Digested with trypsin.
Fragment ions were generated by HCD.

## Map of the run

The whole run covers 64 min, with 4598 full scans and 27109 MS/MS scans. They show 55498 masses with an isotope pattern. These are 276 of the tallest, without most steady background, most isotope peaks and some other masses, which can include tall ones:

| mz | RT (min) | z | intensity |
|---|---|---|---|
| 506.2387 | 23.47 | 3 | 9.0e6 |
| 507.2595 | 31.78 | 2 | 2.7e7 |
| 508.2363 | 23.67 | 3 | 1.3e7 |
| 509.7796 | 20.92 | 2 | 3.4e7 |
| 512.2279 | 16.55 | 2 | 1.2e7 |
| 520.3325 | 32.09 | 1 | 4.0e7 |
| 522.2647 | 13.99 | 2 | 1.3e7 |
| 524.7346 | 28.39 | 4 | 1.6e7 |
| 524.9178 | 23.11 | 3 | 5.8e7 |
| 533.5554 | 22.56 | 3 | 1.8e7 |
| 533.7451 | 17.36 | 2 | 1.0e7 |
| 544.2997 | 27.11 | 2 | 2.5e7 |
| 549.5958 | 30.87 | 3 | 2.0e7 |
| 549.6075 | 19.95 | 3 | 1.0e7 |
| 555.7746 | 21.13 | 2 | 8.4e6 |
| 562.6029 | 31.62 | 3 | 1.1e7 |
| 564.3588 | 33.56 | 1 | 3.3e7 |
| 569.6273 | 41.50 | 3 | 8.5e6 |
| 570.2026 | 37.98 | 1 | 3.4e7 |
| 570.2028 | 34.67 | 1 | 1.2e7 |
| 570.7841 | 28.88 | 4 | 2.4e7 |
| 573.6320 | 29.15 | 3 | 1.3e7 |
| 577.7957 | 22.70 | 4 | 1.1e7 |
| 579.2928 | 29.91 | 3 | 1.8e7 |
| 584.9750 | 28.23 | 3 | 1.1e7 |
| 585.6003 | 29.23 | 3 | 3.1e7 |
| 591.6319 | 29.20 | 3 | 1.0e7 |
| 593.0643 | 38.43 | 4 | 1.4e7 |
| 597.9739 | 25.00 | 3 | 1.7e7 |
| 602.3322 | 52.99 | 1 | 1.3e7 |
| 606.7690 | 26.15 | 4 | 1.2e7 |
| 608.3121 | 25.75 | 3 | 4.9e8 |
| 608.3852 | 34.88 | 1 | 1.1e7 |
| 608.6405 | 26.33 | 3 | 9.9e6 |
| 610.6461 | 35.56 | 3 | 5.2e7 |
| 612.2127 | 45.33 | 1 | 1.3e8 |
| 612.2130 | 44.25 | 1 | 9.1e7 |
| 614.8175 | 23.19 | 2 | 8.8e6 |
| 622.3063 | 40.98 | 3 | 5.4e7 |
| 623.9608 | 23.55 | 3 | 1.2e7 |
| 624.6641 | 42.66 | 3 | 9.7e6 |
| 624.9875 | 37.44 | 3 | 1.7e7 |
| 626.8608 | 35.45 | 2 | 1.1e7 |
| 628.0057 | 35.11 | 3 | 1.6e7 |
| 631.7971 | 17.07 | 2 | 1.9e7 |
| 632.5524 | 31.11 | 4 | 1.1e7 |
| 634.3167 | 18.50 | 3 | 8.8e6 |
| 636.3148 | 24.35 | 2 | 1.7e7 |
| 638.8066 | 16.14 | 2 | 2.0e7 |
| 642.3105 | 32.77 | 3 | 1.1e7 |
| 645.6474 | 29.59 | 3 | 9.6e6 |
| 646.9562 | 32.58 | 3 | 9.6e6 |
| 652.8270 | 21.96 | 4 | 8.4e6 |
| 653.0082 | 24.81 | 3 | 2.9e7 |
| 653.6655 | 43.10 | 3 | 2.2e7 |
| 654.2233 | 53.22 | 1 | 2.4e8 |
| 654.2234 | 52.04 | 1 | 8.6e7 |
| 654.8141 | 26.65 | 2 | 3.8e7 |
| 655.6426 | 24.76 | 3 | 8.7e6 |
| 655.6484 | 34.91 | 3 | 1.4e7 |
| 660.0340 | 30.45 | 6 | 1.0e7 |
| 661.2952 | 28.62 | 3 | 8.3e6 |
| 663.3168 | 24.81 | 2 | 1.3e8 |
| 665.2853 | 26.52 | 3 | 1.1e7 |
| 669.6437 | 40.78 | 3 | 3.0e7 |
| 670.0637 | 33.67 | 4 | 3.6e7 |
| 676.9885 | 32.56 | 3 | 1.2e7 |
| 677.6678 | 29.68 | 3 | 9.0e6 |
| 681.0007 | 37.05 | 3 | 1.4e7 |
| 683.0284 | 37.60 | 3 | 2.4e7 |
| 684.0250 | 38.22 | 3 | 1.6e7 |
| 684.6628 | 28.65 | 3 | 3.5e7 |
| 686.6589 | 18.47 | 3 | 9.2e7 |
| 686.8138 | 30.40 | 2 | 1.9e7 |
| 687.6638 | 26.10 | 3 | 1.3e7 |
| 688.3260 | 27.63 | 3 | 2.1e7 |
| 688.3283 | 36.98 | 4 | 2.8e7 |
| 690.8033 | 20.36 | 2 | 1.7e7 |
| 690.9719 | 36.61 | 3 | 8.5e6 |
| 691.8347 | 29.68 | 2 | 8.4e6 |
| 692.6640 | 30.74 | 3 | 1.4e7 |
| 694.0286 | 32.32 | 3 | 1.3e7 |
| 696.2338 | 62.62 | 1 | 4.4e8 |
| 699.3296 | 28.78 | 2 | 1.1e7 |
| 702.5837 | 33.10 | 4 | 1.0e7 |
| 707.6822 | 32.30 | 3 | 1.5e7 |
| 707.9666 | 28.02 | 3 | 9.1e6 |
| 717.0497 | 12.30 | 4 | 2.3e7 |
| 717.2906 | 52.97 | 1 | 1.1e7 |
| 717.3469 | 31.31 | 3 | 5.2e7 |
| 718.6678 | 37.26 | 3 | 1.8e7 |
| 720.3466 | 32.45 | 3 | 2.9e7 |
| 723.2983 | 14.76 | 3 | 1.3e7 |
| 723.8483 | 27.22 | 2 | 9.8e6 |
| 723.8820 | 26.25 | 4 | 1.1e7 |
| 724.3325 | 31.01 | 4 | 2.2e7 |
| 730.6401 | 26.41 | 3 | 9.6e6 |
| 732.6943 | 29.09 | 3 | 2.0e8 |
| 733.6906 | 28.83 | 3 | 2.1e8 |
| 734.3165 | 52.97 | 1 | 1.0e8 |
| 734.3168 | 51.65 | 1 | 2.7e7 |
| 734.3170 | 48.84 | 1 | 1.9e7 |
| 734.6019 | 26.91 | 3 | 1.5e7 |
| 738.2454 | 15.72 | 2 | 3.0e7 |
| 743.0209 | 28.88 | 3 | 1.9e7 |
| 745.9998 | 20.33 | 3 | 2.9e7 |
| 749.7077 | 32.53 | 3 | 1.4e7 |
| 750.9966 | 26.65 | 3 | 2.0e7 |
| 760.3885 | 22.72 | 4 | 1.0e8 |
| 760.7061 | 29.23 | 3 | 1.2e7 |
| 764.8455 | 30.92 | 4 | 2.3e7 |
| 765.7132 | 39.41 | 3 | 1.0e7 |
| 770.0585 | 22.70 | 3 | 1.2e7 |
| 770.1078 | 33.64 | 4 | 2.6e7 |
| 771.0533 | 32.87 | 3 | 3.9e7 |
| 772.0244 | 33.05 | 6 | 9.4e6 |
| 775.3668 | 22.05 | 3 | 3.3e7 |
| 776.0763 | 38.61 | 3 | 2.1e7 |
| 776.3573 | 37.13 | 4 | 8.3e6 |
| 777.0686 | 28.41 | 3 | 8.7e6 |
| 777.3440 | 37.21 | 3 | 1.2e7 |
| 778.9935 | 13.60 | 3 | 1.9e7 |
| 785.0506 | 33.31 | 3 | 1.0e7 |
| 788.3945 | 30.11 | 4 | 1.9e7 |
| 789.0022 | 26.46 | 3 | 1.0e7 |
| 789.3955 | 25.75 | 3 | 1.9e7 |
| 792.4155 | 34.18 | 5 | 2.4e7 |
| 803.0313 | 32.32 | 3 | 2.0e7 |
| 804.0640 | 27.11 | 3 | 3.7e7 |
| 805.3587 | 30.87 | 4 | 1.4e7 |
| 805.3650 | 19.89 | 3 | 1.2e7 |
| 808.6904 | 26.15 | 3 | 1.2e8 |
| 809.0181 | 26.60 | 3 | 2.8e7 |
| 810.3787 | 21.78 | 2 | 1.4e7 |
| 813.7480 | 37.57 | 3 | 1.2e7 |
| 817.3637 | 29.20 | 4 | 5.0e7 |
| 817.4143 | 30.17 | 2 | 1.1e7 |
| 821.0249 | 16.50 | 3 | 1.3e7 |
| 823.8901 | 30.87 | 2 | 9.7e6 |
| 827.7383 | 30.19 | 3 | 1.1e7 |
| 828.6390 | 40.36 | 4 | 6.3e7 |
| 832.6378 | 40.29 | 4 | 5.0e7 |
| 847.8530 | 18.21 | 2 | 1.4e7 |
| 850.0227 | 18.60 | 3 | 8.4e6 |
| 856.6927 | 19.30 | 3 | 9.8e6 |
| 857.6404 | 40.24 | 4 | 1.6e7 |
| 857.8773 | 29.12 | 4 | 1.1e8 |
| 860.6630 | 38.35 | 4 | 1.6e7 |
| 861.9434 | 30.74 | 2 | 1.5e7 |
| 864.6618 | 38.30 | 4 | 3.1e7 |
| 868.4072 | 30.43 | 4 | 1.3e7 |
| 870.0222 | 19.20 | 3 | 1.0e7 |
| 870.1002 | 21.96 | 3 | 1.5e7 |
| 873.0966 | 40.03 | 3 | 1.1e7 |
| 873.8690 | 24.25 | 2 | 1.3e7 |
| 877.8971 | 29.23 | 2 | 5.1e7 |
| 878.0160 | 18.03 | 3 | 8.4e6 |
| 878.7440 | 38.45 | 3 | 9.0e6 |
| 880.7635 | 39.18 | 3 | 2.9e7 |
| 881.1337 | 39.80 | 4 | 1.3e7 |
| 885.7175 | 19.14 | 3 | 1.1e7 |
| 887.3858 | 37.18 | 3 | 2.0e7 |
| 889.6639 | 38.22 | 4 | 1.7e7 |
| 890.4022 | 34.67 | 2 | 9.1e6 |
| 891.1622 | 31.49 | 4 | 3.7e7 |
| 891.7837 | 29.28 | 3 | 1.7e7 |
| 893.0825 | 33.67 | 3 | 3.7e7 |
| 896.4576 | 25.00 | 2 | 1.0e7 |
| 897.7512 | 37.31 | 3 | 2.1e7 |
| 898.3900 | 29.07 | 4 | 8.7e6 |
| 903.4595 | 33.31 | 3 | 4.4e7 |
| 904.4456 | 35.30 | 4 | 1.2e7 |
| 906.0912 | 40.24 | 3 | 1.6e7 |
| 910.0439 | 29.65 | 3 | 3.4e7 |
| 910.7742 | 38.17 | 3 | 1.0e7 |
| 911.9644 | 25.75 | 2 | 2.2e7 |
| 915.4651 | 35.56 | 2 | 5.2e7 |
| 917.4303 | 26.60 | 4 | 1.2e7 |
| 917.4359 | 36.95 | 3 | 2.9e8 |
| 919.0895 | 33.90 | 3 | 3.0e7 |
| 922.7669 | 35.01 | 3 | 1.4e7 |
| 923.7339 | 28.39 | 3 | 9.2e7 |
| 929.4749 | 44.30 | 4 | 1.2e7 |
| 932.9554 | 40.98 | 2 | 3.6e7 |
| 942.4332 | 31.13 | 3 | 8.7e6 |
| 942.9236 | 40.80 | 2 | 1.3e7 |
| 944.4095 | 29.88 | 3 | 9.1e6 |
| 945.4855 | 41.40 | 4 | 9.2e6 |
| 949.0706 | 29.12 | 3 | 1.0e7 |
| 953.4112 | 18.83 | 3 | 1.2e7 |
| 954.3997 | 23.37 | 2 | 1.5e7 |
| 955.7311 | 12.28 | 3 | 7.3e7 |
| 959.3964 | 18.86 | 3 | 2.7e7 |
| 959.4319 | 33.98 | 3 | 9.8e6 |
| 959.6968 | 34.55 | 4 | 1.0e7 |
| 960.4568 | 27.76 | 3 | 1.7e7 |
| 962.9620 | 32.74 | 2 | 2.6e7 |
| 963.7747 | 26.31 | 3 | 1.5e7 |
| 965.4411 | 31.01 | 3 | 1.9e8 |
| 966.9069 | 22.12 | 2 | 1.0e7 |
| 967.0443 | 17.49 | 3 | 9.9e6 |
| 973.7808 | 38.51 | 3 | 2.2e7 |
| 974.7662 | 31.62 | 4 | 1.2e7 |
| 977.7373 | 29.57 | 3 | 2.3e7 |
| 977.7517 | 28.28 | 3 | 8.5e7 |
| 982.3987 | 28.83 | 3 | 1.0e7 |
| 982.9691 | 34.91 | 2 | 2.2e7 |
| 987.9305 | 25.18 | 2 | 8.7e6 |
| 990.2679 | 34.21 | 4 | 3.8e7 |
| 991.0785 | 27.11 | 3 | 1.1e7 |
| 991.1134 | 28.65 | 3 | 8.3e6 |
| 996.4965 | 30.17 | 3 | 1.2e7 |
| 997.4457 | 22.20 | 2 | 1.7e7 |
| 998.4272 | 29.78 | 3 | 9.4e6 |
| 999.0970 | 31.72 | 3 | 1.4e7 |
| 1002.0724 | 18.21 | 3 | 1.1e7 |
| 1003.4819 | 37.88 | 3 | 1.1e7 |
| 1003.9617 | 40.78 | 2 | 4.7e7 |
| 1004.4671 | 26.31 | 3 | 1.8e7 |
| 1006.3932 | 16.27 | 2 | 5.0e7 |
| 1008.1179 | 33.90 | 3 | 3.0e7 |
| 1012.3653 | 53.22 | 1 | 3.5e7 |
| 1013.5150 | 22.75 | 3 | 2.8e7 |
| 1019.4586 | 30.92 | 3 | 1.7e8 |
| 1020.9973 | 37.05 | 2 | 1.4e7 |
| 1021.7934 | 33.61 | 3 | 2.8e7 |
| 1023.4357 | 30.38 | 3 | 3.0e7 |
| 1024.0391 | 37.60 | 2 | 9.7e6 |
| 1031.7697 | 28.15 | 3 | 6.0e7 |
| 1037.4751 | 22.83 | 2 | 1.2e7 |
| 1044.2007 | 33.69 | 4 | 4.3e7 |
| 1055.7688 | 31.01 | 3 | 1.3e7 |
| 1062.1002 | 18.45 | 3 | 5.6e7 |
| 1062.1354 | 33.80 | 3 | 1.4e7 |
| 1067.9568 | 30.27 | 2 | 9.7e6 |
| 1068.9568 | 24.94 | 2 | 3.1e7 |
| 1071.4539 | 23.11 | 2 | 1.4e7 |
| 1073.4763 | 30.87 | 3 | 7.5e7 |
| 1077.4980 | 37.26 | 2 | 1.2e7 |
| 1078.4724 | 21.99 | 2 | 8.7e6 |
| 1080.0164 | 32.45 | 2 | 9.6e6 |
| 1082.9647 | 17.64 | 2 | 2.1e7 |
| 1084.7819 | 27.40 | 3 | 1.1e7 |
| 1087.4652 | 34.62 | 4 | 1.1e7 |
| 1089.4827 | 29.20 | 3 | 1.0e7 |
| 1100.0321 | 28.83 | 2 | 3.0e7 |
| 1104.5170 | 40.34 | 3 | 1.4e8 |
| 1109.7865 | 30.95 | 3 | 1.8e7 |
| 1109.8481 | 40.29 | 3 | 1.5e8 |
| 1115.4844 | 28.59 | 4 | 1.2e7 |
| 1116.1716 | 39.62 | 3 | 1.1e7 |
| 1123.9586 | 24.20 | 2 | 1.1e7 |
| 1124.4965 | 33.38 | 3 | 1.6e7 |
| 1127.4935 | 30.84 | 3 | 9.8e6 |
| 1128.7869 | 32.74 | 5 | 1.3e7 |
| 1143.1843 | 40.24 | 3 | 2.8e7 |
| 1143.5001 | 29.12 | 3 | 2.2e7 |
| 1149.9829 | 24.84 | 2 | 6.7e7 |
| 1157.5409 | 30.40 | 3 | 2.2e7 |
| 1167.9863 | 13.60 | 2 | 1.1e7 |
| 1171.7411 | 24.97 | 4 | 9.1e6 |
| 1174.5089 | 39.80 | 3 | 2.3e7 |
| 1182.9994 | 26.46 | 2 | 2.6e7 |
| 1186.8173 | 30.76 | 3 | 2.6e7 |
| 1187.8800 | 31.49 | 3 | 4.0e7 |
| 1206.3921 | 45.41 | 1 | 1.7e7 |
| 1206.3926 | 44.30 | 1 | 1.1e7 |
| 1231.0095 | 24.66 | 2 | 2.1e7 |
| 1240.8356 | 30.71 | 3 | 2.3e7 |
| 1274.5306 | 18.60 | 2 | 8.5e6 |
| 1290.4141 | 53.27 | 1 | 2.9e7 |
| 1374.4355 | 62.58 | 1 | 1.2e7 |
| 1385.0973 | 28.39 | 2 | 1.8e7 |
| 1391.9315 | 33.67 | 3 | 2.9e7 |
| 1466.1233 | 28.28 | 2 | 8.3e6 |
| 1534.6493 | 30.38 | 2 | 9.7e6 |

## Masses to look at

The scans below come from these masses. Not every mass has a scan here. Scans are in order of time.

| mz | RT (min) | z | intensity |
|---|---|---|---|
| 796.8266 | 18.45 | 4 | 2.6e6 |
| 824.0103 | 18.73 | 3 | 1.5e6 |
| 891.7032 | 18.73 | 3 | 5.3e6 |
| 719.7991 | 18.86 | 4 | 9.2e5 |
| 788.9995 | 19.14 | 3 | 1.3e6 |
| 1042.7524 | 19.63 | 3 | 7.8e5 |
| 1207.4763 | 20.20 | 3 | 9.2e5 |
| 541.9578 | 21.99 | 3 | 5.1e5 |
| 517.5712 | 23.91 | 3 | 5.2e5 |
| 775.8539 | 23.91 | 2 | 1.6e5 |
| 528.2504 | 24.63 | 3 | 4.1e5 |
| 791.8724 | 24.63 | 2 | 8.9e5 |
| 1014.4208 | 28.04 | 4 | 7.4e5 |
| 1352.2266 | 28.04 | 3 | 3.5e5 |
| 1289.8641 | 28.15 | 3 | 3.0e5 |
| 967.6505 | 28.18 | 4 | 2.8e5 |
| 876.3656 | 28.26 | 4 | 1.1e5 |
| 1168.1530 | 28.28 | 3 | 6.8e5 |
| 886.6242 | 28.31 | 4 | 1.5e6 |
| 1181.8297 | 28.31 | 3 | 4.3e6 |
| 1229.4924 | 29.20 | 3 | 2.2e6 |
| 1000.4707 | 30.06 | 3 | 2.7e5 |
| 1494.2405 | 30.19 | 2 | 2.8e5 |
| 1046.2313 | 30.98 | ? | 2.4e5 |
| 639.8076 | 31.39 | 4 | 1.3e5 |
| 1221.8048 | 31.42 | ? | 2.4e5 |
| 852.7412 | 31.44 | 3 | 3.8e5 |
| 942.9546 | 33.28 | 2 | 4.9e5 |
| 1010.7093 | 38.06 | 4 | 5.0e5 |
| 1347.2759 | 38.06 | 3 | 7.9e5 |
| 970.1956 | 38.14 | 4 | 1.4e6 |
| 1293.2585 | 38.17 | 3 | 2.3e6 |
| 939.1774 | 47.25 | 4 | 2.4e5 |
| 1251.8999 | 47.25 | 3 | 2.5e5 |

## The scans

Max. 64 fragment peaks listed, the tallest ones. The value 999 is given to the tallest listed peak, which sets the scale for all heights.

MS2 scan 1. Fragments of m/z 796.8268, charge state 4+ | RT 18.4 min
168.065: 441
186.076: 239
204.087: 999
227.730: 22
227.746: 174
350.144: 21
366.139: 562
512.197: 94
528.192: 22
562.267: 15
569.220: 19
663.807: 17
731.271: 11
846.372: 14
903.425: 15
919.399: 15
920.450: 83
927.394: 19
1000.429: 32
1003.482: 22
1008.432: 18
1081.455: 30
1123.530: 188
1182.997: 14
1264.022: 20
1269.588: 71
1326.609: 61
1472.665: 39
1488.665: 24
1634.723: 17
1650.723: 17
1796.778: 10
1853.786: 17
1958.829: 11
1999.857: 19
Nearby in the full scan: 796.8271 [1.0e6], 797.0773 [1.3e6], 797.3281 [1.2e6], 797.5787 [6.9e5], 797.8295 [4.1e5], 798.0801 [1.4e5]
Fragment assignments: no ion series assigned
Candidate: not identified

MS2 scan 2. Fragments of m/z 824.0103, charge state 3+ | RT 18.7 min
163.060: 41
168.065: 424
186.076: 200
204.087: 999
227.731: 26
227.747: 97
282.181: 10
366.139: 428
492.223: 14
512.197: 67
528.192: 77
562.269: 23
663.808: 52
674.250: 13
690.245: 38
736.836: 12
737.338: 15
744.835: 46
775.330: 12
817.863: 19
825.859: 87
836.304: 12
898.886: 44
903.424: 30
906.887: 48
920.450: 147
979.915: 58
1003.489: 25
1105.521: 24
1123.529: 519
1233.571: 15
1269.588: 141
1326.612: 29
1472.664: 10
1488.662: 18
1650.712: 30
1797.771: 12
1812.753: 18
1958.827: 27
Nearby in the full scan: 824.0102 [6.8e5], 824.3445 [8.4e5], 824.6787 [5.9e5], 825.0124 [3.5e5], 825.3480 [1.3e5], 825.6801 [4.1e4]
Fragment assignments: no ion series assigned
Candidate: unassigned

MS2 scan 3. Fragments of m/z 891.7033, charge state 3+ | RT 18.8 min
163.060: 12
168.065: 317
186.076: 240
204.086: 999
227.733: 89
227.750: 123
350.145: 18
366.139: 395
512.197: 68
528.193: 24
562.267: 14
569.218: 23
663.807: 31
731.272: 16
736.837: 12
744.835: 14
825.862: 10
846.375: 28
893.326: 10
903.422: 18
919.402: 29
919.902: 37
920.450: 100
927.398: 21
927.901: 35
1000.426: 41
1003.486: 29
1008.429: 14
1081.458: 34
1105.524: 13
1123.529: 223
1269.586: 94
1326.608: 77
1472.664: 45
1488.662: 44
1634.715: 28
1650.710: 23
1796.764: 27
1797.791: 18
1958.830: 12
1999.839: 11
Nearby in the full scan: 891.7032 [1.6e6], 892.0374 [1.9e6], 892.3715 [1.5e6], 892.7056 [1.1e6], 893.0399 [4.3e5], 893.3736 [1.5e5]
Fragment assignments: no ion series assigned
Candidate: no peptide assigned

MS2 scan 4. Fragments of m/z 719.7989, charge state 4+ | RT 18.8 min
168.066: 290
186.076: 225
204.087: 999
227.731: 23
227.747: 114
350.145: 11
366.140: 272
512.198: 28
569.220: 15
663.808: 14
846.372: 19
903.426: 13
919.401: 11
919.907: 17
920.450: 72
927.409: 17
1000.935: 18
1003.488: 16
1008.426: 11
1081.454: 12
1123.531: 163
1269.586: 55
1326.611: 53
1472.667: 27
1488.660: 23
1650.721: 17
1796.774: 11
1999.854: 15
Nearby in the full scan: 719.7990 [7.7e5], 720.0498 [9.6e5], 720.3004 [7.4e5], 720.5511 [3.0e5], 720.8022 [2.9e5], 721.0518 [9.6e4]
Fragment assignments: no ion series assigned
Candidate: no confident match

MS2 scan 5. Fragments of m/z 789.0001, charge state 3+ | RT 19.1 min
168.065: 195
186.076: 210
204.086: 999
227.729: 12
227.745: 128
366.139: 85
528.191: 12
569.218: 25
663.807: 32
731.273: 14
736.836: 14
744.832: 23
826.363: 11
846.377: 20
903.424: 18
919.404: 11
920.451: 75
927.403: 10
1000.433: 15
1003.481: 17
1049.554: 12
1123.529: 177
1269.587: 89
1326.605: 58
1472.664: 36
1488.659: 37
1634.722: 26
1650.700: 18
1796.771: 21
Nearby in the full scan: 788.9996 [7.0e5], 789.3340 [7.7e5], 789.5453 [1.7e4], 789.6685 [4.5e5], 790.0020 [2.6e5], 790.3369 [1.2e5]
Fragment assignments: no ion series assigned
Candidate: not identified

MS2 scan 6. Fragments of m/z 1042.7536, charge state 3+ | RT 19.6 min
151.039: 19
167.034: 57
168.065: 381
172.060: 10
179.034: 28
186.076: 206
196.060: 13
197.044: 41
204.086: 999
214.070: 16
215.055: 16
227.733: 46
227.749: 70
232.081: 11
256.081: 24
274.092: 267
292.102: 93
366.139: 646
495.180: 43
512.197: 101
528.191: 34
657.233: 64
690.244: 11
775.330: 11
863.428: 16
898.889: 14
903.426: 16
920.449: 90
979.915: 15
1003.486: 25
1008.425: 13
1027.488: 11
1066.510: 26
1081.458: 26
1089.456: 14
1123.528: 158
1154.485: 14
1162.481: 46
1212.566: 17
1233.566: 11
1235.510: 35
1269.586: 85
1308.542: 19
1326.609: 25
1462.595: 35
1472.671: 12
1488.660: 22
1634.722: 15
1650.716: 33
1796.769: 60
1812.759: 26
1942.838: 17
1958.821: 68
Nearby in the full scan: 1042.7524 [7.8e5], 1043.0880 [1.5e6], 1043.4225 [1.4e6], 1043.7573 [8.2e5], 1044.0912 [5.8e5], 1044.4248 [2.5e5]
Fragment assignments: no ion series assigned
Candidate: not identified

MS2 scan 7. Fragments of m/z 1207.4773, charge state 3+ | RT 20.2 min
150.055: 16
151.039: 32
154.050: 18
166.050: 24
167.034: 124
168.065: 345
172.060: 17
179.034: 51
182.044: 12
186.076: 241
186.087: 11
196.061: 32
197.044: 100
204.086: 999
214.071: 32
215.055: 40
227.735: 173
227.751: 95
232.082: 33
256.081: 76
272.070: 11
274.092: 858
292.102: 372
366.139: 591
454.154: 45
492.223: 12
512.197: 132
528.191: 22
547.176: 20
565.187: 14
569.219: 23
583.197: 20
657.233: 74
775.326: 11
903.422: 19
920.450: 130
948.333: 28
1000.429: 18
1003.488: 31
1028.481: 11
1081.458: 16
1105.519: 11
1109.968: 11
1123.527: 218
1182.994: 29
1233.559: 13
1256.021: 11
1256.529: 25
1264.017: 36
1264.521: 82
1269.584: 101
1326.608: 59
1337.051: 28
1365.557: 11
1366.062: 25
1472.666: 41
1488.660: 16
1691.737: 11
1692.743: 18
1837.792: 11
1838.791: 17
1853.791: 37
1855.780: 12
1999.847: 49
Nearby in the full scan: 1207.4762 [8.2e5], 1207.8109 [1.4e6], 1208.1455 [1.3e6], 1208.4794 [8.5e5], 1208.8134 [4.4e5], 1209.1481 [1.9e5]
Fragment assignments: no ion series assigned
Candidate: unassigned

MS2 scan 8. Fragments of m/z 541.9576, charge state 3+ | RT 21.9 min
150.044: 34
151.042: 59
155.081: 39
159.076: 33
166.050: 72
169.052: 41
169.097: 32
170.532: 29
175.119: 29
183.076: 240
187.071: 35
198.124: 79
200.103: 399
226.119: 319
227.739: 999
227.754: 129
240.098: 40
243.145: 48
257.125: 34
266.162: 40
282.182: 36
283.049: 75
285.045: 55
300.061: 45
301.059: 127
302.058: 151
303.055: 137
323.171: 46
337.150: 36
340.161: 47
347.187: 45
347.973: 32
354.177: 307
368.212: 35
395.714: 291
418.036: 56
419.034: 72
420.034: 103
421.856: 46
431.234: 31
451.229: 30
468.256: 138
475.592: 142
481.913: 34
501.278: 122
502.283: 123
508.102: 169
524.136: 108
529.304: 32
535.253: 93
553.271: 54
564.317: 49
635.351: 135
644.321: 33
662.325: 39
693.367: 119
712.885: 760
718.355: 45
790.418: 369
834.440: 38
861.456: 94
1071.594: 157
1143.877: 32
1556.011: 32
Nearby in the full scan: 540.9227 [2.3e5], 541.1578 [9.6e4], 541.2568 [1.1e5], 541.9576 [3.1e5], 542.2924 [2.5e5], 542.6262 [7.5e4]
Fragment assignments: int AP = 169.097, b_2-NH3 = 183.076, b_2 = 200.103, y_4-NH3²⁺ = 226.119, int QQ = 257.125, y_2-H2O = 266.162, int PLA = 282.182, int PPQ = 323.171, y_6²⁺ = 347.187, y_3-NH3 = 354.177, y_7²⁺ = 395.714, y_8²⁺ = 431.234, y_4-NH3 = 451.229, y_4 = 468.256, y_13³⁺ = 475.592, b_5 = 553.271, int PQQPL = 564.317, int PQQPLA = 635.351, y_6 = 693.367, y_13²⁺ = 712.885, y_7 = 790.418, b_8 = 834.440, y_8 = 861.456, y_10 = 1071.594
Candidate: AQPQQPLAPPQPSHK (confidence 90%)

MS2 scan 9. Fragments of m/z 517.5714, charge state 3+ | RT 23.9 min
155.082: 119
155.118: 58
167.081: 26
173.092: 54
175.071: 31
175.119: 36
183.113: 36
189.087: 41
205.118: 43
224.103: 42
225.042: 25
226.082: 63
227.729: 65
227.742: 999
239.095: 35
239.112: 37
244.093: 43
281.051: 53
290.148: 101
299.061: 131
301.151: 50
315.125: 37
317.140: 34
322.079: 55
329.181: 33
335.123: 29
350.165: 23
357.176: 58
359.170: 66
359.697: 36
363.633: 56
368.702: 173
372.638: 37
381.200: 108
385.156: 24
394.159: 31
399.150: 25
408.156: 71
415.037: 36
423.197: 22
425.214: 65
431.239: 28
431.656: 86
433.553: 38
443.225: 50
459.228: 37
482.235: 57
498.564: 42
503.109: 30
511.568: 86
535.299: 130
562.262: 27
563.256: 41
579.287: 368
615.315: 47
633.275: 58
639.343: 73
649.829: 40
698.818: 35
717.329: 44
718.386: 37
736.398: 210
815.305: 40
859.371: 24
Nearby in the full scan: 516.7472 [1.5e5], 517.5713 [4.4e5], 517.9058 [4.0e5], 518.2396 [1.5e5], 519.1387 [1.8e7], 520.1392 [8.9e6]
Fragment assignments: b_2 = 155.082, y_2 = 205.118, b_3-H3PO4 = 224.103, b_3 = 322.079, b_8-H3PO4²⁺ = 359.170, y_7-H2O²⁺ = 359.697, b_7-H2O²⁺ = 363.633, y_7²⁺ = 368.702, b_7²⁺ = 372.638, b_8-H2O²⁺ = 399.150, b_8²⁺ = 408.156, int PTHS = 423.197, y_4-H2O = 425.214, int PPVH = 431.239, y_4 = 443.225, y_14³⁺ = 498.564, precursor-H2O³⁺ = 511.568, y_12²⁺ = 615.315, y_6 = 639.343, y_13-H3PO4²⁺ = 649.829, y_13²⁺ = 698.818, b_8-H3PO4 = 717.329, y_7-H2O = 718.386, y_7 = 736.398, b_8 = 815.305
Candidate: GPS(ph)PTHSAPPVHTSV (confidence 98%)

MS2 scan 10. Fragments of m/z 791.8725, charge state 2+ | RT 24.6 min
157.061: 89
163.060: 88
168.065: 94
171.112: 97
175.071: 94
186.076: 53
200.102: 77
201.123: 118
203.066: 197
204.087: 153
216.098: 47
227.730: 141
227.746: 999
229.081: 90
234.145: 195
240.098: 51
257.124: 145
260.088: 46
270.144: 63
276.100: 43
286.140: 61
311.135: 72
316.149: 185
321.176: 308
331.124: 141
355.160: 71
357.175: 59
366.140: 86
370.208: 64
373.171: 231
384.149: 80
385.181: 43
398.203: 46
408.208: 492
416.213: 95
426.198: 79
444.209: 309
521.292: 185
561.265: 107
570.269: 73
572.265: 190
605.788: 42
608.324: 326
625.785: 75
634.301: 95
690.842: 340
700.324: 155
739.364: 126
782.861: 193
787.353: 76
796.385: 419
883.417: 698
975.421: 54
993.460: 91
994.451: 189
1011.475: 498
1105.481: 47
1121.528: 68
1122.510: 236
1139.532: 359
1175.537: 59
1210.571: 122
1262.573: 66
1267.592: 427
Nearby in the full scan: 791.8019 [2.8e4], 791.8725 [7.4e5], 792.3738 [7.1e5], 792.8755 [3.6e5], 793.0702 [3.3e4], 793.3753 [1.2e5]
Fragment assignments: int IG = 171.112, a_2 = 175.071, int AQ = 200.102, int SL = 201.123, b_2 = 203.066, int QS = 216.098, y_2 = 234.145, int QQ = 257.124, int SGM = 276.100, int DIG = 286.140, b_3 = 316.149, y_3 = 321.176, b_4-H2O = 355.160, int DIGA = 357.175, int IGAQ = 370.208, b_4 = 373.171, int GAQQ = 385.181, y_4 = 408.208, a_5 = 416.213, b_5-H2O = 426.198, b_5 = 444.209, y_5 = 521.292, y_11-H2O²⁺ = 561.265, y_11²⁺ = 570.269, b_6 = 572.265, y_12²⁺ = 605.788, y_6 = 608.324, y_13-NH3²⁺ = 625.785, y_13²⁺ = 634.301, y_14²⁺ = 690.842, b_7 = 700.324, y_7 = 739.364, precursor-H2O²⁺ = 782.861, b_8 = 787.353, y_8 = 796.385, y_9 = 883.417, b_10 = 975.421, y_10-H2O = 993.460, y_10-NH3 = 994.451, y_10 = 1011.475, y_11-H2O = 1121.528, y_11-NH3 = 1122.510, y_11 = 1139.532, b_12 = 1175.537, y_12 = 1210.571, b_13 = 1262.573, y_13 = 1267.592
Candidate: SDIGAQQSGMSLSSSK (confidence 99%)

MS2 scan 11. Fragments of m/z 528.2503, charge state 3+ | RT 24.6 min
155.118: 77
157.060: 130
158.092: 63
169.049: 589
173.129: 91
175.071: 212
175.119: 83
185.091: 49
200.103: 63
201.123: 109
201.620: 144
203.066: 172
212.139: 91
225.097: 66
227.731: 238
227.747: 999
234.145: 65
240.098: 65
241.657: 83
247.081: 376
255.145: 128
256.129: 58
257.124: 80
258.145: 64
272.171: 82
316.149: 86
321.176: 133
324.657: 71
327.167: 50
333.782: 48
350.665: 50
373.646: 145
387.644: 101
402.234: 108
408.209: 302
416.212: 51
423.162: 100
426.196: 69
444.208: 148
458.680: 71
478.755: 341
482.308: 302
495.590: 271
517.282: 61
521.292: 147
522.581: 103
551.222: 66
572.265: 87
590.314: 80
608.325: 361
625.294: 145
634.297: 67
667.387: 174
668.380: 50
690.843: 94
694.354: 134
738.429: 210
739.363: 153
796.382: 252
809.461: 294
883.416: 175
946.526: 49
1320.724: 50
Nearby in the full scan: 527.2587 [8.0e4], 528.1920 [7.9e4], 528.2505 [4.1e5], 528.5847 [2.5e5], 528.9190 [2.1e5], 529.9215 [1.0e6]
The same neutral mass as scan 10, in a different charge state and at about the same time. Shared peaks include scan 10's y_4, y_5, y_6, y_7, y_8, y_9, y_13²⁺ and y_14²⁺.
Fragment assignments: a_2 = 175.071, b_2 = 203.066, y_2 = 234.145, int GAQ = 257.124, b_3 = 316.149, y_3 = 321.176, y_4 = 408.209, a_5 = 416.212, b_5-H2O = 426.196, b_5 = 444.208, y_5 = 521.292, precursor-NH3³⁺ = 522.581, b_6 = 572.265, y_6-H2O = 590.314, y_6 = 608.325, y_13-H2O²⁺ = 625.294, y_13²⁺ = 634.297, y_14²⁺ = 690.843, y_7 = 739.363, y_8 = 796.382, y_9 = 883.416
Candidate: SDIGAQQSGMSLSSSK (confidence 99%)

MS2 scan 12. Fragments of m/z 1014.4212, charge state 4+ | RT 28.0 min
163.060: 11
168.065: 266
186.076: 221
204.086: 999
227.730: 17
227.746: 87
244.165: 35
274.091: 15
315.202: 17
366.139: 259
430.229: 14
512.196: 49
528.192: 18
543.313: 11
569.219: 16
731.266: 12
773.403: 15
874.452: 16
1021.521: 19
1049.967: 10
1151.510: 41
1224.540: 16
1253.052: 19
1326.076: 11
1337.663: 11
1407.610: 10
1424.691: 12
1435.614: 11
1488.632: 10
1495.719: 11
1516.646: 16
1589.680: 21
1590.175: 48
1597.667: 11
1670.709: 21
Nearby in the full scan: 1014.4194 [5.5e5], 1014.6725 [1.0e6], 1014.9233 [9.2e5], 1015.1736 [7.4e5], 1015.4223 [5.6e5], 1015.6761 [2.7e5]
Fragment assignments: ox HexNAc-2H2O = 168.065, ox HexNAc-H2O = 186.076, ox HexNAc = 204.086, y_2 = 244.165, y_3 = 315.202, ox HexHexNAc = 366.139, y_4 = 430.229, ox HexHexNAcFuc = 512.196, ox Hex2HexNAc = 528.192, y_5 = 543.313, y_7 = 773.403, y_8 = 874.452, y_9 = 1021.521, Y0²⁺ = 1049.967, Y1²⁺ = 1151.510, Y1+Fuc²⁺ = 1224.540, Y2²⁺ = 1253.052, Y2+Fuc²⁺ = 1326.076, y_12 = 1337.663, y_13 = 1424.691, y_14 = 1495.719
Candidate: GTNESDASSTQFTTEIDAPK plus an N-glycan near 1956 Da; its composition is open (confidence 90%)

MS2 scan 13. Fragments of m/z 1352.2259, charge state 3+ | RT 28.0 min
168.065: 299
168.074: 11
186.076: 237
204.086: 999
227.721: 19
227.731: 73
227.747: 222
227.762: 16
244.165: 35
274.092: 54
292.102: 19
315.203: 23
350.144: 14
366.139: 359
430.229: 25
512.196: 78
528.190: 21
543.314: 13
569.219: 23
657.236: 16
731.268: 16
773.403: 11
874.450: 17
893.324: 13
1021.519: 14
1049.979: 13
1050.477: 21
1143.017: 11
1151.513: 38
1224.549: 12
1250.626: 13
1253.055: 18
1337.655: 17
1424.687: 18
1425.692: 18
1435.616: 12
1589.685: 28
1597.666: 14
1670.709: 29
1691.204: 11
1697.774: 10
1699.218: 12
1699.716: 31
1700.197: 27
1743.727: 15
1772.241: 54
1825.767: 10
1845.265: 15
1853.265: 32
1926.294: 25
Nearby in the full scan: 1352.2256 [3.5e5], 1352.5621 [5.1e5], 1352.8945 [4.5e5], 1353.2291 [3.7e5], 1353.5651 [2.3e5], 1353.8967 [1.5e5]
Fragment assignments: ox HexNAc-2H2O = 168.065, ox HexNAc-H2O = 186.076, ox HexNAc = 204.086, y_2 = 244.165, y_3 = 315.203, ox HexHexNAc = 366.139, y_4 = 430.229, ox HexHexNAcFuc = 512.196, ox Hex2HexNAc = 528.190, y_5 = 543.314, y_7 = 773.403, y_8 = 874.450, y_9 = 1021.519, Y0²⁺ = 1049.979, Y0²⁺+i = 1050.477, Y1²⁺ = 1151.513, Y1+Fuc²⁺ = 1224.549, y_11 = 1250.626, Y2²⁺ = 1253.055, y_12 = 1337.655, y_13 = 1424.687, y_13+i = 1425.692, y_16 = 1697.774
Candidate: GTNESDASSTQFTTEIDAPK with an N-glycan of about 1956 Da, composition not settled (confidence 90%)

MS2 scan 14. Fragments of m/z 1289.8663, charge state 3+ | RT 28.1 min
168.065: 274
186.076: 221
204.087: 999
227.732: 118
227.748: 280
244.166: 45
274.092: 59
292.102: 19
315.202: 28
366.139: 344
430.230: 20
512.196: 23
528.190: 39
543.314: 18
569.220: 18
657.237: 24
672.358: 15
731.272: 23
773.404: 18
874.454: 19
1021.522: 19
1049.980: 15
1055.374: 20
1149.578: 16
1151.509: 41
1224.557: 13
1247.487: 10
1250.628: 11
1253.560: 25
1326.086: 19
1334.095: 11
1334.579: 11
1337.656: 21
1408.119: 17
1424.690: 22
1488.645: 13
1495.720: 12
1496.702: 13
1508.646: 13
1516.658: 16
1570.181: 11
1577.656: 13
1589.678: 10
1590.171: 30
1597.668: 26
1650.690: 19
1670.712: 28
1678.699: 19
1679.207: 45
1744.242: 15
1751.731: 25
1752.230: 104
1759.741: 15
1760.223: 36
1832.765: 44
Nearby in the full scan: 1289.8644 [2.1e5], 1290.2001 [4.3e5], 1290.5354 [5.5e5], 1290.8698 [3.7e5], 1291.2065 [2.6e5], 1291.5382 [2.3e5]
Fragment assignments: ox HexNAc-2H2O = 168.065, ox HexNAc-H2O = 186.076, ox HexNAc = 204.087, y_2 = 244.166, y_3 = 315.202, ox HexHexNAc = 366.139, y_4 = 430.230, ox HexHexNAcFuc = 512.196, ox Hex2HexNAc = 528.190, y_5 = 543.314, y_6 = 672.358, y_7 = 773.404, y_8 = 874.454, y_9 = 1021.522, Y0²⁺ = 1049.980, y_10 = 1149.578, Y1²⁺ = 1151.509, y_11 = 1250.628, Y2+Fuc²⁺ = 1326.086, y_12 = 1337.656, y_13 = 1424.690, y_14 = 1495.720
Candidate: GTNESDASSTQFTTEIDAPK with an N-glycan of about 1769 Da, composition not settled (confidence 90%)

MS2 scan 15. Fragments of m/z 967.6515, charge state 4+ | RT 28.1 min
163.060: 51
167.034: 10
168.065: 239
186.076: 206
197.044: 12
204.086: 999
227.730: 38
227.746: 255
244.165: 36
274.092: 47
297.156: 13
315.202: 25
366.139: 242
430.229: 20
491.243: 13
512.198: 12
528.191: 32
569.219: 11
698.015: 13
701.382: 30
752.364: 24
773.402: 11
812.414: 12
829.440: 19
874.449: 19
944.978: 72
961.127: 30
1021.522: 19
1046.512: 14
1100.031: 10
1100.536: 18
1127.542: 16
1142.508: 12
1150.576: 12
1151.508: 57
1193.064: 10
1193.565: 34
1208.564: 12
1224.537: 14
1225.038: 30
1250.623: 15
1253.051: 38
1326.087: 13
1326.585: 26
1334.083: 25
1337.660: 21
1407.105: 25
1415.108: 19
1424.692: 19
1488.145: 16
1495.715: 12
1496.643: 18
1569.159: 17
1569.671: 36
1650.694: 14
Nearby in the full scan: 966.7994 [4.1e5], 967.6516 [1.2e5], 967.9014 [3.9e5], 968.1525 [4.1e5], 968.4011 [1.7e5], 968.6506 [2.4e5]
Fragment assignments: ox HexNAc-2H2O = 168.065, ox HexNAc-H2O = 186.076, ox HexNAc = 204.086, y_2 = 244.165, y_3 = 315.202, ox HexHexNAc = 366.139, y_4 = 430.229, ox HexHexNAcFuc = 512.198, ox Hex2HexNAc = 528.191, y_7 = 773.402, y_8 = 874.449, y_9 = 1021.522, Y1²⁺ = 1151.508, Y1+Fuc²⁺ = 1224.537, Y1+Fuc²⁺+i = 1225.038, y_11 = 1250.623, Y2²⁺ = 1253.051, Y2+Fuc²⁺ = 1326.087, Y2+Fuc²⁺+i = 1326.585, Y3²⁺ = 1334.083, y_12 = 1337.660, Y4²⁺ = 1415.108, y_13 = 1424.692, y_14 = 1495.715
Candidate: GTN(HexNAc4Hex5Fuc1)ESDASSTQFTTEIDAPK (confidence 90%)

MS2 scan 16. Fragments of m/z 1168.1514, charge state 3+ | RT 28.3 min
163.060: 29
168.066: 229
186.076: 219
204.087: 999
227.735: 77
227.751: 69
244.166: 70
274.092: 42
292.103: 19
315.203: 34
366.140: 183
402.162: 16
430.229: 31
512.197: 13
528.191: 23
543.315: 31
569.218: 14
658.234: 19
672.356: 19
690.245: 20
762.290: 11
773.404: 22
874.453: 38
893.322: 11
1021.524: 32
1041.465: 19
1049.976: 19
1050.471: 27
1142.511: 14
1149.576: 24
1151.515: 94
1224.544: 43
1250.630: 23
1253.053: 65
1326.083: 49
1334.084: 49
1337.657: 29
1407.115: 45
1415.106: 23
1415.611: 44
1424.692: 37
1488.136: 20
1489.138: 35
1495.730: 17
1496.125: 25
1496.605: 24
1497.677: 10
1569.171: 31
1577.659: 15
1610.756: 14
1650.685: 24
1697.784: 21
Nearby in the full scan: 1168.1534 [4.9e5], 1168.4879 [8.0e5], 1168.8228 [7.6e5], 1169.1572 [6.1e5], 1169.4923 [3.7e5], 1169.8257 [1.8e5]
Fragment assignments: ox HexNAc-2H2O = 168.066, ox HexNAc-H2O = 186.076, ox HexNAc = 204.087, y_2 = 244.166, y_3 = 315.203, ox HexHexNAc = 366.140, b_4 = 402.162, y_4 = 430.229, ox HexHexNAcFuc = 512.197, ox Hex2HexNAc = 528.191, y_5 = 543.315, b_7-NH3 = 658.234, y_6 = 672.356, b_8 = 762.290, y_7 = 773.404, y_8 = 874.453, y_9 = 1021.524, Y0²⁺ = 1049.976, Y0²⁺+i = 1050.471, y_10 = 1149.576, Y1²⁺ = 1151.515, Y1+Fuc²⁺ = 1224.544, y_11 = 1250.630, Y2²⁺ = 1253.053, Y2+Fuc²⁺ = 1326.083, Y3²⁺ = 1334.084, y_12 = 1337.657, Y4²⁺ = 1415.106, Y4²⁺+i = 1415.611, y_13 = 1424.692, y_14 = 1495.730, Y5²⁺ = 1496.125, y_15 = 1610.756, y_16 = 1697.784
Candidate: GTNESDASSTQFTTEIDAPK, glycosylated (about 1403 Da of glycan, composition uncertain) (confidence 90%)

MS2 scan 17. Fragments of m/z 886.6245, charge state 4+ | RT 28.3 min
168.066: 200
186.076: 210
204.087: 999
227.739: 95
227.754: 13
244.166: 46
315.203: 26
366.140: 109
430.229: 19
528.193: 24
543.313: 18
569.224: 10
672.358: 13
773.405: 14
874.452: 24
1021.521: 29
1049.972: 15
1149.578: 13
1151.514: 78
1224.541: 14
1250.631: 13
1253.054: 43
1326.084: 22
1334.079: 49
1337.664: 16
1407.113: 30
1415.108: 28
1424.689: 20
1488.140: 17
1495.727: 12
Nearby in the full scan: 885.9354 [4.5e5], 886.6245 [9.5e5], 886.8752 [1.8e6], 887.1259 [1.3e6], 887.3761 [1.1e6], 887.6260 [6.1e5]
Fragment assignments: ox HexNAc-2H2O = 168.066, ox HexNAc-H2O = 186.076, ox HexNAc = 204.087, y_2 = 244.166, y_3 = 315.203, ox HexHexNAc = 366.140, y_4 = 430.229, ox Hex2HexNAc = 528.193, y_5 = 543.313, y_6 = 672.358, y_7 = 773.405, y_8 = 874.452, y_9 = 1021.521, Y0²⁺ = 1049.972, y_10 = 1149.578, Y1²⁺ = 1151.514, Y1+Fuc²⁺ = 1224.541, y_11 = 1250.631, Y2²⁺ = 1253.054, Y2+Fuc²⁺ = 1326.084, Y3²⁺ = 1334.079, y_12 = 1337.664, Y4²⁺ = 1415.108, y_13 = 1424.689, y_14 = 1495.727
Candidate: GTN(HexNAc4Hex3Fuc1)ESDASSTQFTTEIDAPK (confidence 90%)

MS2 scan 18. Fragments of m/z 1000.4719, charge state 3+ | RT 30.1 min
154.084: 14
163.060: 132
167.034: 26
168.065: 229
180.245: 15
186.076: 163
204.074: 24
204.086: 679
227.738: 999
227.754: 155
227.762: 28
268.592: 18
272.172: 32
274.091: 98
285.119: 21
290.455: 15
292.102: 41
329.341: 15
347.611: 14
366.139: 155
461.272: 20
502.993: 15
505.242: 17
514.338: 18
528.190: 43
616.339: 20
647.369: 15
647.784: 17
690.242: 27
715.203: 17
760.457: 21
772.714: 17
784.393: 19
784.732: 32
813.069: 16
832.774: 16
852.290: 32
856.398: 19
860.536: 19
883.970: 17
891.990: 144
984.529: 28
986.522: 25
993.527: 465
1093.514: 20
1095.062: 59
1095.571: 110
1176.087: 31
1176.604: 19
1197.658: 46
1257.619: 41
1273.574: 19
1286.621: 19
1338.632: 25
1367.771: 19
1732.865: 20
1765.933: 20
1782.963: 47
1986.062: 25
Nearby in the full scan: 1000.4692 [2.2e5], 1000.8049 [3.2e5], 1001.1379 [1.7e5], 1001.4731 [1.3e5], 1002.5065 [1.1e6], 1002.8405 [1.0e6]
Fragment assignments: ox HexNAc-2H2O = 168.065, ox HexNAc-H2O = 186.076, ox HexNAc = 204.086, b_3-H2O = 285.119, ox HexHexNAc = 366.139, y_4 = 461.272, ox Hex2HexNAc = 528.190, y_6 = 647.369, y_7 = 760.457, Y3³⁺ = 784.393, Y3³⁺+i = 784.732, Y0²⁺ = 891.990, Y1²⁺ = 993.527, Y2²⁺ = 1095.062, Y2²⁺+i = 1095.571, Y3²⁺ = 1176.087, y_11 = 1197.658, y_13 = 1367.771, Y0 = 1782.963, Y1 = 1986.062
Candidate: NSTIAVNSHVISVSINK, glycosylated (about 1216 Da of glycan, composition uncertain) (confidence 90%)

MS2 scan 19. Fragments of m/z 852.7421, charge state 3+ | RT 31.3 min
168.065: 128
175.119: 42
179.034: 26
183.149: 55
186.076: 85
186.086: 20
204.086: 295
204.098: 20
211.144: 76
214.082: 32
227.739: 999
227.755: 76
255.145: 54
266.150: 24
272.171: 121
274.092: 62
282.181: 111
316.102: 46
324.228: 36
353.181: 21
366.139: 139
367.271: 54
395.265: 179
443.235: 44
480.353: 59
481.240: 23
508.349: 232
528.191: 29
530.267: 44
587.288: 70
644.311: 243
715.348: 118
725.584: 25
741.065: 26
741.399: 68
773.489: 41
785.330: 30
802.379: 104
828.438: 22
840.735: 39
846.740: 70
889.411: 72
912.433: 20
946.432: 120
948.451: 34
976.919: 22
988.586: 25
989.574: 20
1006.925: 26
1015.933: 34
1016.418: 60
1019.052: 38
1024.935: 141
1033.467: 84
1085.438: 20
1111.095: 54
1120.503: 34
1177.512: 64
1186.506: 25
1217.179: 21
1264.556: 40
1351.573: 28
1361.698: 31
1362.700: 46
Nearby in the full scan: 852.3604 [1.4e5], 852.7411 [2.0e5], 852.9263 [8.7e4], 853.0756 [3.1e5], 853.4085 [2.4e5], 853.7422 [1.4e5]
Fragment assignments: y_1 = 175.119, a_2 = 183.149, int QG = 186.086, b_2 = 211.144, y_2-NH3 = 255.145, int PPA = 266.150, y_2 = 272.171, int PLA = 282.181, b_3 = 324.228, int PPAS = 353.181, a_4 = 367.271, b_4 = 395.265, y_4 = 443.235, a_5 = 480.353, int PPASQ = 481.240, b_5 = 508.349, y_5 = 530.267, y_6 = 587.288, y_7 = 644.311, y_8 = 715.348, b_8 = 773.489, y_9 = 802.379, precursor-H2O³⁺ = 846.740, y_10 = 889.411, y_11 = 946.432, b_10 = 988.586, y_23-H2O²⁺ = 1015.933, y_23-NH3²⁺ = 1016.418, y_23²⁺ = 1024.935, y_12 = 1033.467, y_13 = 1120.503, y_14 = 1177.512, y_15 = 1264.556, y_16 = 1351.573, b_14-H2O = 1361.698, b_14-H2O+i = 1362.700
Candidate: LPLALPPASQGC(cam)SSGSSGSSAGGSGNPR (confidence 99%)

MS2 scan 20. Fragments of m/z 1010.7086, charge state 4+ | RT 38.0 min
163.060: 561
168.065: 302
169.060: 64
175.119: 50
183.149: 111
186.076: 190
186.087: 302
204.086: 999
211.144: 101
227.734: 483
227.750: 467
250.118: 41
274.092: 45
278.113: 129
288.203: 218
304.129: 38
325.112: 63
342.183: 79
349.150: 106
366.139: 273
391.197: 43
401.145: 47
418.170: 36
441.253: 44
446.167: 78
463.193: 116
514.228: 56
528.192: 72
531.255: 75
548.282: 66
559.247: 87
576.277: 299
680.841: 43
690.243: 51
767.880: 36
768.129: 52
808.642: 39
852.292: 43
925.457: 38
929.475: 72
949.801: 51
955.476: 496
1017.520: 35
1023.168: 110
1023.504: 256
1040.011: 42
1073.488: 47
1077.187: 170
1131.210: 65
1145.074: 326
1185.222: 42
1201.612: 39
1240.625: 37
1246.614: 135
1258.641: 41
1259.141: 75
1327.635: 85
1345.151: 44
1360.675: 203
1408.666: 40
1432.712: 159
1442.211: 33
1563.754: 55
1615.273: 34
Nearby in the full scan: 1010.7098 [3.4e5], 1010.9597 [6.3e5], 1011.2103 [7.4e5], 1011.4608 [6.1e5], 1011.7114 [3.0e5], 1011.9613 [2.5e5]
Fragment assignments: ox HexNAc-2H2O = 168.065, b_2-NH3 = 169.060, y_1 = 175.119, int LP-CO = 183.149, ox HexNAc-H2O = 186.076, b_2 = 186.087, ox HexNAc = 204.086, int LP = 211.144, int NY-CO = 250.118, int NY = 278.113, y_2 = 288.203, int PIM = 342.183, b_3 = 349.150, ox HexHexNAc = 366.139, int YNL = 391.197, int PIMV = 441.253, b_4-NH3 = 446.167, b_4 = 463.193, ox Hex2HexNAc = 528.192, a_5 = 548.282, b_5-NH3 = 559.247, b_5 = 576.277, Y1³⁺ = 955.476, Y2³⁺ = 1023.168, Y2³⁺+i = 1023.504, Y3³⁺ = 1077.187, Y4³⁺ = 1131.210, Y5³⁺ = 1185.222, Y1²⁺ = 1432.712, Y3²⁺ = 1615.273
Candidate: ANYNLPIMVTDSGKPPMTN(HexNAc2Hex6)ITDLR (confidence 90%)

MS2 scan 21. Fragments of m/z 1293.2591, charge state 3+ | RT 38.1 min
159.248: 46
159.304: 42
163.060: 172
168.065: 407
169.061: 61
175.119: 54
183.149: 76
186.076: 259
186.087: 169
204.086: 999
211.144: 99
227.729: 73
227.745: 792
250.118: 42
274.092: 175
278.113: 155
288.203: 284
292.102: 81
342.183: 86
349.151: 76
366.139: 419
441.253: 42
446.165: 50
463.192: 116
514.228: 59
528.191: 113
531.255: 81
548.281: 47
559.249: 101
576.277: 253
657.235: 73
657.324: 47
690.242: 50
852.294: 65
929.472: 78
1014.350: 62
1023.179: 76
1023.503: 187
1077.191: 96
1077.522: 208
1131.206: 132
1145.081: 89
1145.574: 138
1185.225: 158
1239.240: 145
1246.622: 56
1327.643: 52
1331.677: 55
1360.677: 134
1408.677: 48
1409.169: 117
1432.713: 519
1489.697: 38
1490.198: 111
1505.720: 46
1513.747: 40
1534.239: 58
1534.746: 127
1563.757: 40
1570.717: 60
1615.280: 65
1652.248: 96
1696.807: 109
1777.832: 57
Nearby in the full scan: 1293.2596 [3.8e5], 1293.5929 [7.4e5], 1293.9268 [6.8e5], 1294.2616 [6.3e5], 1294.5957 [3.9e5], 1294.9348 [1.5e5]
Fragment assignments: ox HexNAc-2H2O = 168.065, b_2-NH3 = 169.061, y_1 = 175.119, int LP-CO = 183.149, ox HexNAc-H2O = 186.076, b_2 = 186.087, ox HexNAc = 204.086, int LP = 211.144, int NY-CO = 250.118, int NY = 278.113, y_2 = 288.203, int PIM = 342.183, b_3 = 349.151, ox HexHexNAc = 366.139, int PIMV = 441.253, b_4-NH3 = 446.165, b_4 = 463.192, ox Hex2HexNAc = 528.191, a_5 = 548.281, b_5-NH3 = 559.249, b_5 = 576.277, int PIMVTD = 657.324, Y2+Fuc³⁺ = 1077.191, Y2+Fuc³⁺+i = 1077.522, y_22²⁺ = 1246.622, Y1+Fuc²⁺ = 1513.747, Y2+Fuc²⁺ = 1615.280
Candidate: ANYNLPIMVTDSGKPPM(ox)TNITDLR plus an N-glycan near 1200 Da; its composition is open (confidence 90%)

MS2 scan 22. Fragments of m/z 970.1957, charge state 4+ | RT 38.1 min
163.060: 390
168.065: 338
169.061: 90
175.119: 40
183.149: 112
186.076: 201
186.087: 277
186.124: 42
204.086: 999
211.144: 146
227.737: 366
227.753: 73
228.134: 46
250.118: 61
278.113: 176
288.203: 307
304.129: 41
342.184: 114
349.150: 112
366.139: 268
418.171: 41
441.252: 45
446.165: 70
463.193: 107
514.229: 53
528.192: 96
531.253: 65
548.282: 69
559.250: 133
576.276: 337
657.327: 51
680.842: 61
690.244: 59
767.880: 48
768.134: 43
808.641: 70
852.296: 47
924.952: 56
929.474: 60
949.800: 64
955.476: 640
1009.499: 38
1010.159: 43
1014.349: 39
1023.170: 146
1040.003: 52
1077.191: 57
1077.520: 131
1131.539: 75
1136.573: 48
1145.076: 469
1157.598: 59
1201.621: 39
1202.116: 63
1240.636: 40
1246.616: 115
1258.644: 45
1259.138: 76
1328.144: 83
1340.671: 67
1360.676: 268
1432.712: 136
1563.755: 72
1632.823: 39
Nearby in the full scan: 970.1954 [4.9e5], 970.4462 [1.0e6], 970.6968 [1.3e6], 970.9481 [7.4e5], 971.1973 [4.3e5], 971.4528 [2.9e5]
Fragment assignments: ox HexNAc-2H2O = 168.065, b_2-NH3 = 169.061, y_1 = 175.119, int LP-CO = 183.149, ox HexNAc-H2O = 186.076, b_2 = 186.087, int GK = 186.124, ox HexNAc = 204.086, int LP = 211.144, int NL = 228.134, int NY-CO = 250.118, int NY = 278.113, y_2 = 288.203, int PIM = 342.184, b_3 = 349.150, ox HexHexNAc = 366.139, int PIMV = 441.252, b_4-NH3 = 446.165, b_4 = 463.193, ox Hex2HexNAc = 528.192, a_5 = 548.282, b_5-NH3 = 559.250, b_5 = 576.276, int PIMVTD = 657.327, Y1³⁺ = 955.476, Y2³⁺ = 1023.170, Y3³⁺ = 1077.191, Y3³⁺+i = 1077.520, y_10 = 1157.598, Y1²⁺ = 1432.712
Candidate: ANYNLPIMVTDSGKPPMTN(HexNAc2Hex5)ITDLR (confidence 90%)

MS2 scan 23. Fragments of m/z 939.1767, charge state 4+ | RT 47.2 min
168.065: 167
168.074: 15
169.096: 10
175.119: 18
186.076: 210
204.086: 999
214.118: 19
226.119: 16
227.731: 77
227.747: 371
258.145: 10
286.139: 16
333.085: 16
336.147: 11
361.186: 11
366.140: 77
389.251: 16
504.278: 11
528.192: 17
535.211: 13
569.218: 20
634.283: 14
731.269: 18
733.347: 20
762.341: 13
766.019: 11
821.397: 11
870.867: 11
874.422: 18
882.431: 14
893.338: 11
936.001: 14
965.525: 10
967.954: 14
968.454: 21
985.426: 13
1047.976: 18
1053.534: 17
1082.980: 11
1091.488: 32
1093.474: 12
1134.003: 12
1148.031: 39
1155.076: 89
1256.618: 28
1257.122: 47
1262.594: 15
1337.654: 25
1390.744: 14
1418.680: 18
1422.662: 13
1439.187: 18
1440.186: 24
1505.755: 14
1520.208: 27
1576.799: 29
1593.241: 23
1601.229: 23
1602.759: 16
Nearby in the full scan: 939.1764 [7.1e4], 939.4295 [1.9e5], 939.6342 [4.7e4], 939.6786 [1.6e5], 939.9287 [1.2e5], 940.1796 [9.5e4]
Fragment assignments: ox HexNAc-2H2O = 168.065, y_1 = 175.119, ox HexNAc-H2O = 186.076, ox HexNAc = 204.086, a_3 = 258.145, b_3 = 286.139, ox HexHexNAc = 366.140, y_3 = 389.251, y_4 = 504.278, ox Hex2HexNAc = 528.192, b_6 = 634.283, b_7 = 733.347, Y0²⁺ = 1053.534, Y1²⁺ = 1155.076, Y2²⁺ = 1256.618, Y2²⁺+i = 1257.122, b_12 = 1262.594, Y3²⁺ = 1337.654, Y4²⁺ = 1418.680
Candidate: VGEYNAVADTLEIINDTIR carrying about 1648 Da of N-glycan of unsettled composition (confidence 90%)

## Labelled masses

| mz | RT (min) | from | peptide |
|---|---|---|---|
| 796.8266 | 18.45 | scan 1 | unknown |
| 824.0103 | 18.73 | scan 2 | unknown |
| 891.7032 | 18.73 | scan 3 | unknown |
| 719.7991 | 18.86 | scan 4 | unknown |
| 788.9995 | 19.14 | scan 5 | unknown |
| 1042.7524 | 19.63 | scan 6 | unknown |
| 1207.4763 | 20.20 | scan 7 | unknown |
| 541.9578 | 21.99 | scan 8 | AQPQQPLAPPQPSHK |
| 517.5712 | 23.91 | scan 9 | GPS(ph)PTHSAPPVHTSV |
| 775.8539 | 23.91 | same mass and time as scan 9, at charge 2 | GPS(ph)PTHSAPPVHTSV |
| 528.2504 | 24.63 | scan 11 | SDIGAQQSGMSLSSSK |
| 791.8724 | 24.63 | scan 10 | SDIGAQQSGMSLSSSK |
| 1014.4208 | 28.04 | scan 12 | GTNESDASSTQFTTEIDAPK with an N-glycan of about 1956 Da, composition not settled |
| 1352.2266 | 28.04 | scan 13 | GTNESDASSTQFTTEIDAPK plus an N-glycan near 1956 Da; its composition is open |
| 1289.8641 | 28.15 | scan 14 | GTNESDASSTQFTTEIDAPK carrying about 1769 Da of N-glycan of unsettled composition |
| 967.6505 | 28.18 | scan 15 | GTN(HexNAc4Hex5Fuc1)ESDASSTQFTTEIDAPK |
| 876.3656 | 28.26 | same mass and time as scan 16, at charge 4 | GTNESDASSTQFTTEIDAPK carrying about 1403 Da of N-glycan of unsettled composition |
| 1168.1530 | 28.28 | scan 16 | GTNESDASSTQFTTEIDAPK carrying about 1403 Da of N-glycan of unsettled composition |
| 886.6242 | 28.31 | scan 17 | GTN(HexNAc4Hex3Fuc1)ESDASSTQFTTEIDAPK |
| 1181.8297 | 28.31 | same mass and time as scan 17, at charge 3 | GTN(HexNAc4Hex3Fuc1)ESDASSTQFTTEIDAPK |
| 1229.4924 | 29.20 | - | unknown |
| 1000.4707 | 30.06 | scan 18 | NSTIAVNSHVISVSINK, glycosylated (about 1216 Da of glycan, composition uncertain) |
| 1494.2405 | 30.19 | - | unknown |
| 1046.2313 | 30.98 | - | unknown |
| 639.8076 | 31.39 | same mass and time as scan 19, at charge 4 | LPLALPPASQGC(cam)SSGSSGSSAGGSGNPR |
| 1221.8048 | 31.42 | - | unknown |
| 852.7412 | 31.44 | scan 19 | LPLALPPASQGC(cam)SSGSSGSSAGGSGNPR |
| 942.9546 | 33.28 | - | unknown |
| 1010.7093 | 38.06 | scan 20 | ANYNLPIMVTDSGKPPMTN(HexNAc2Hex6)ITDLR |
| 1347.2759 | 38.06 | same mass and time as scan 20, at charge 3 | ANYNLPIMVTDSGKPPMTN(HexNAc2Hex6)ITDLR |
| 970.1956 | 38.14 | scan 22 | ANYNLPIMVTDSGKPPMTN(HexNAc2Hex5)ITDLR |
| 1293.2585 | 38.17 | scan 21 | ANYNLPIMVTDSGKPPM(ox)TNITDLR with an N-glycan of about 1200 Da, composition not settled |
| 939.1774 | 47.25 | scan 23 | VGEYNAVADTLEIINDTIR carrying about 1648 Da of N-glycan of unsettled composition |
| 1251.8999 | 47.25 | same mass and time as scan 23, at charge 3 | VGEYNAVADTLEIINDTIR, glycosylated (about 1648 Da of glycan, composition uncertain) |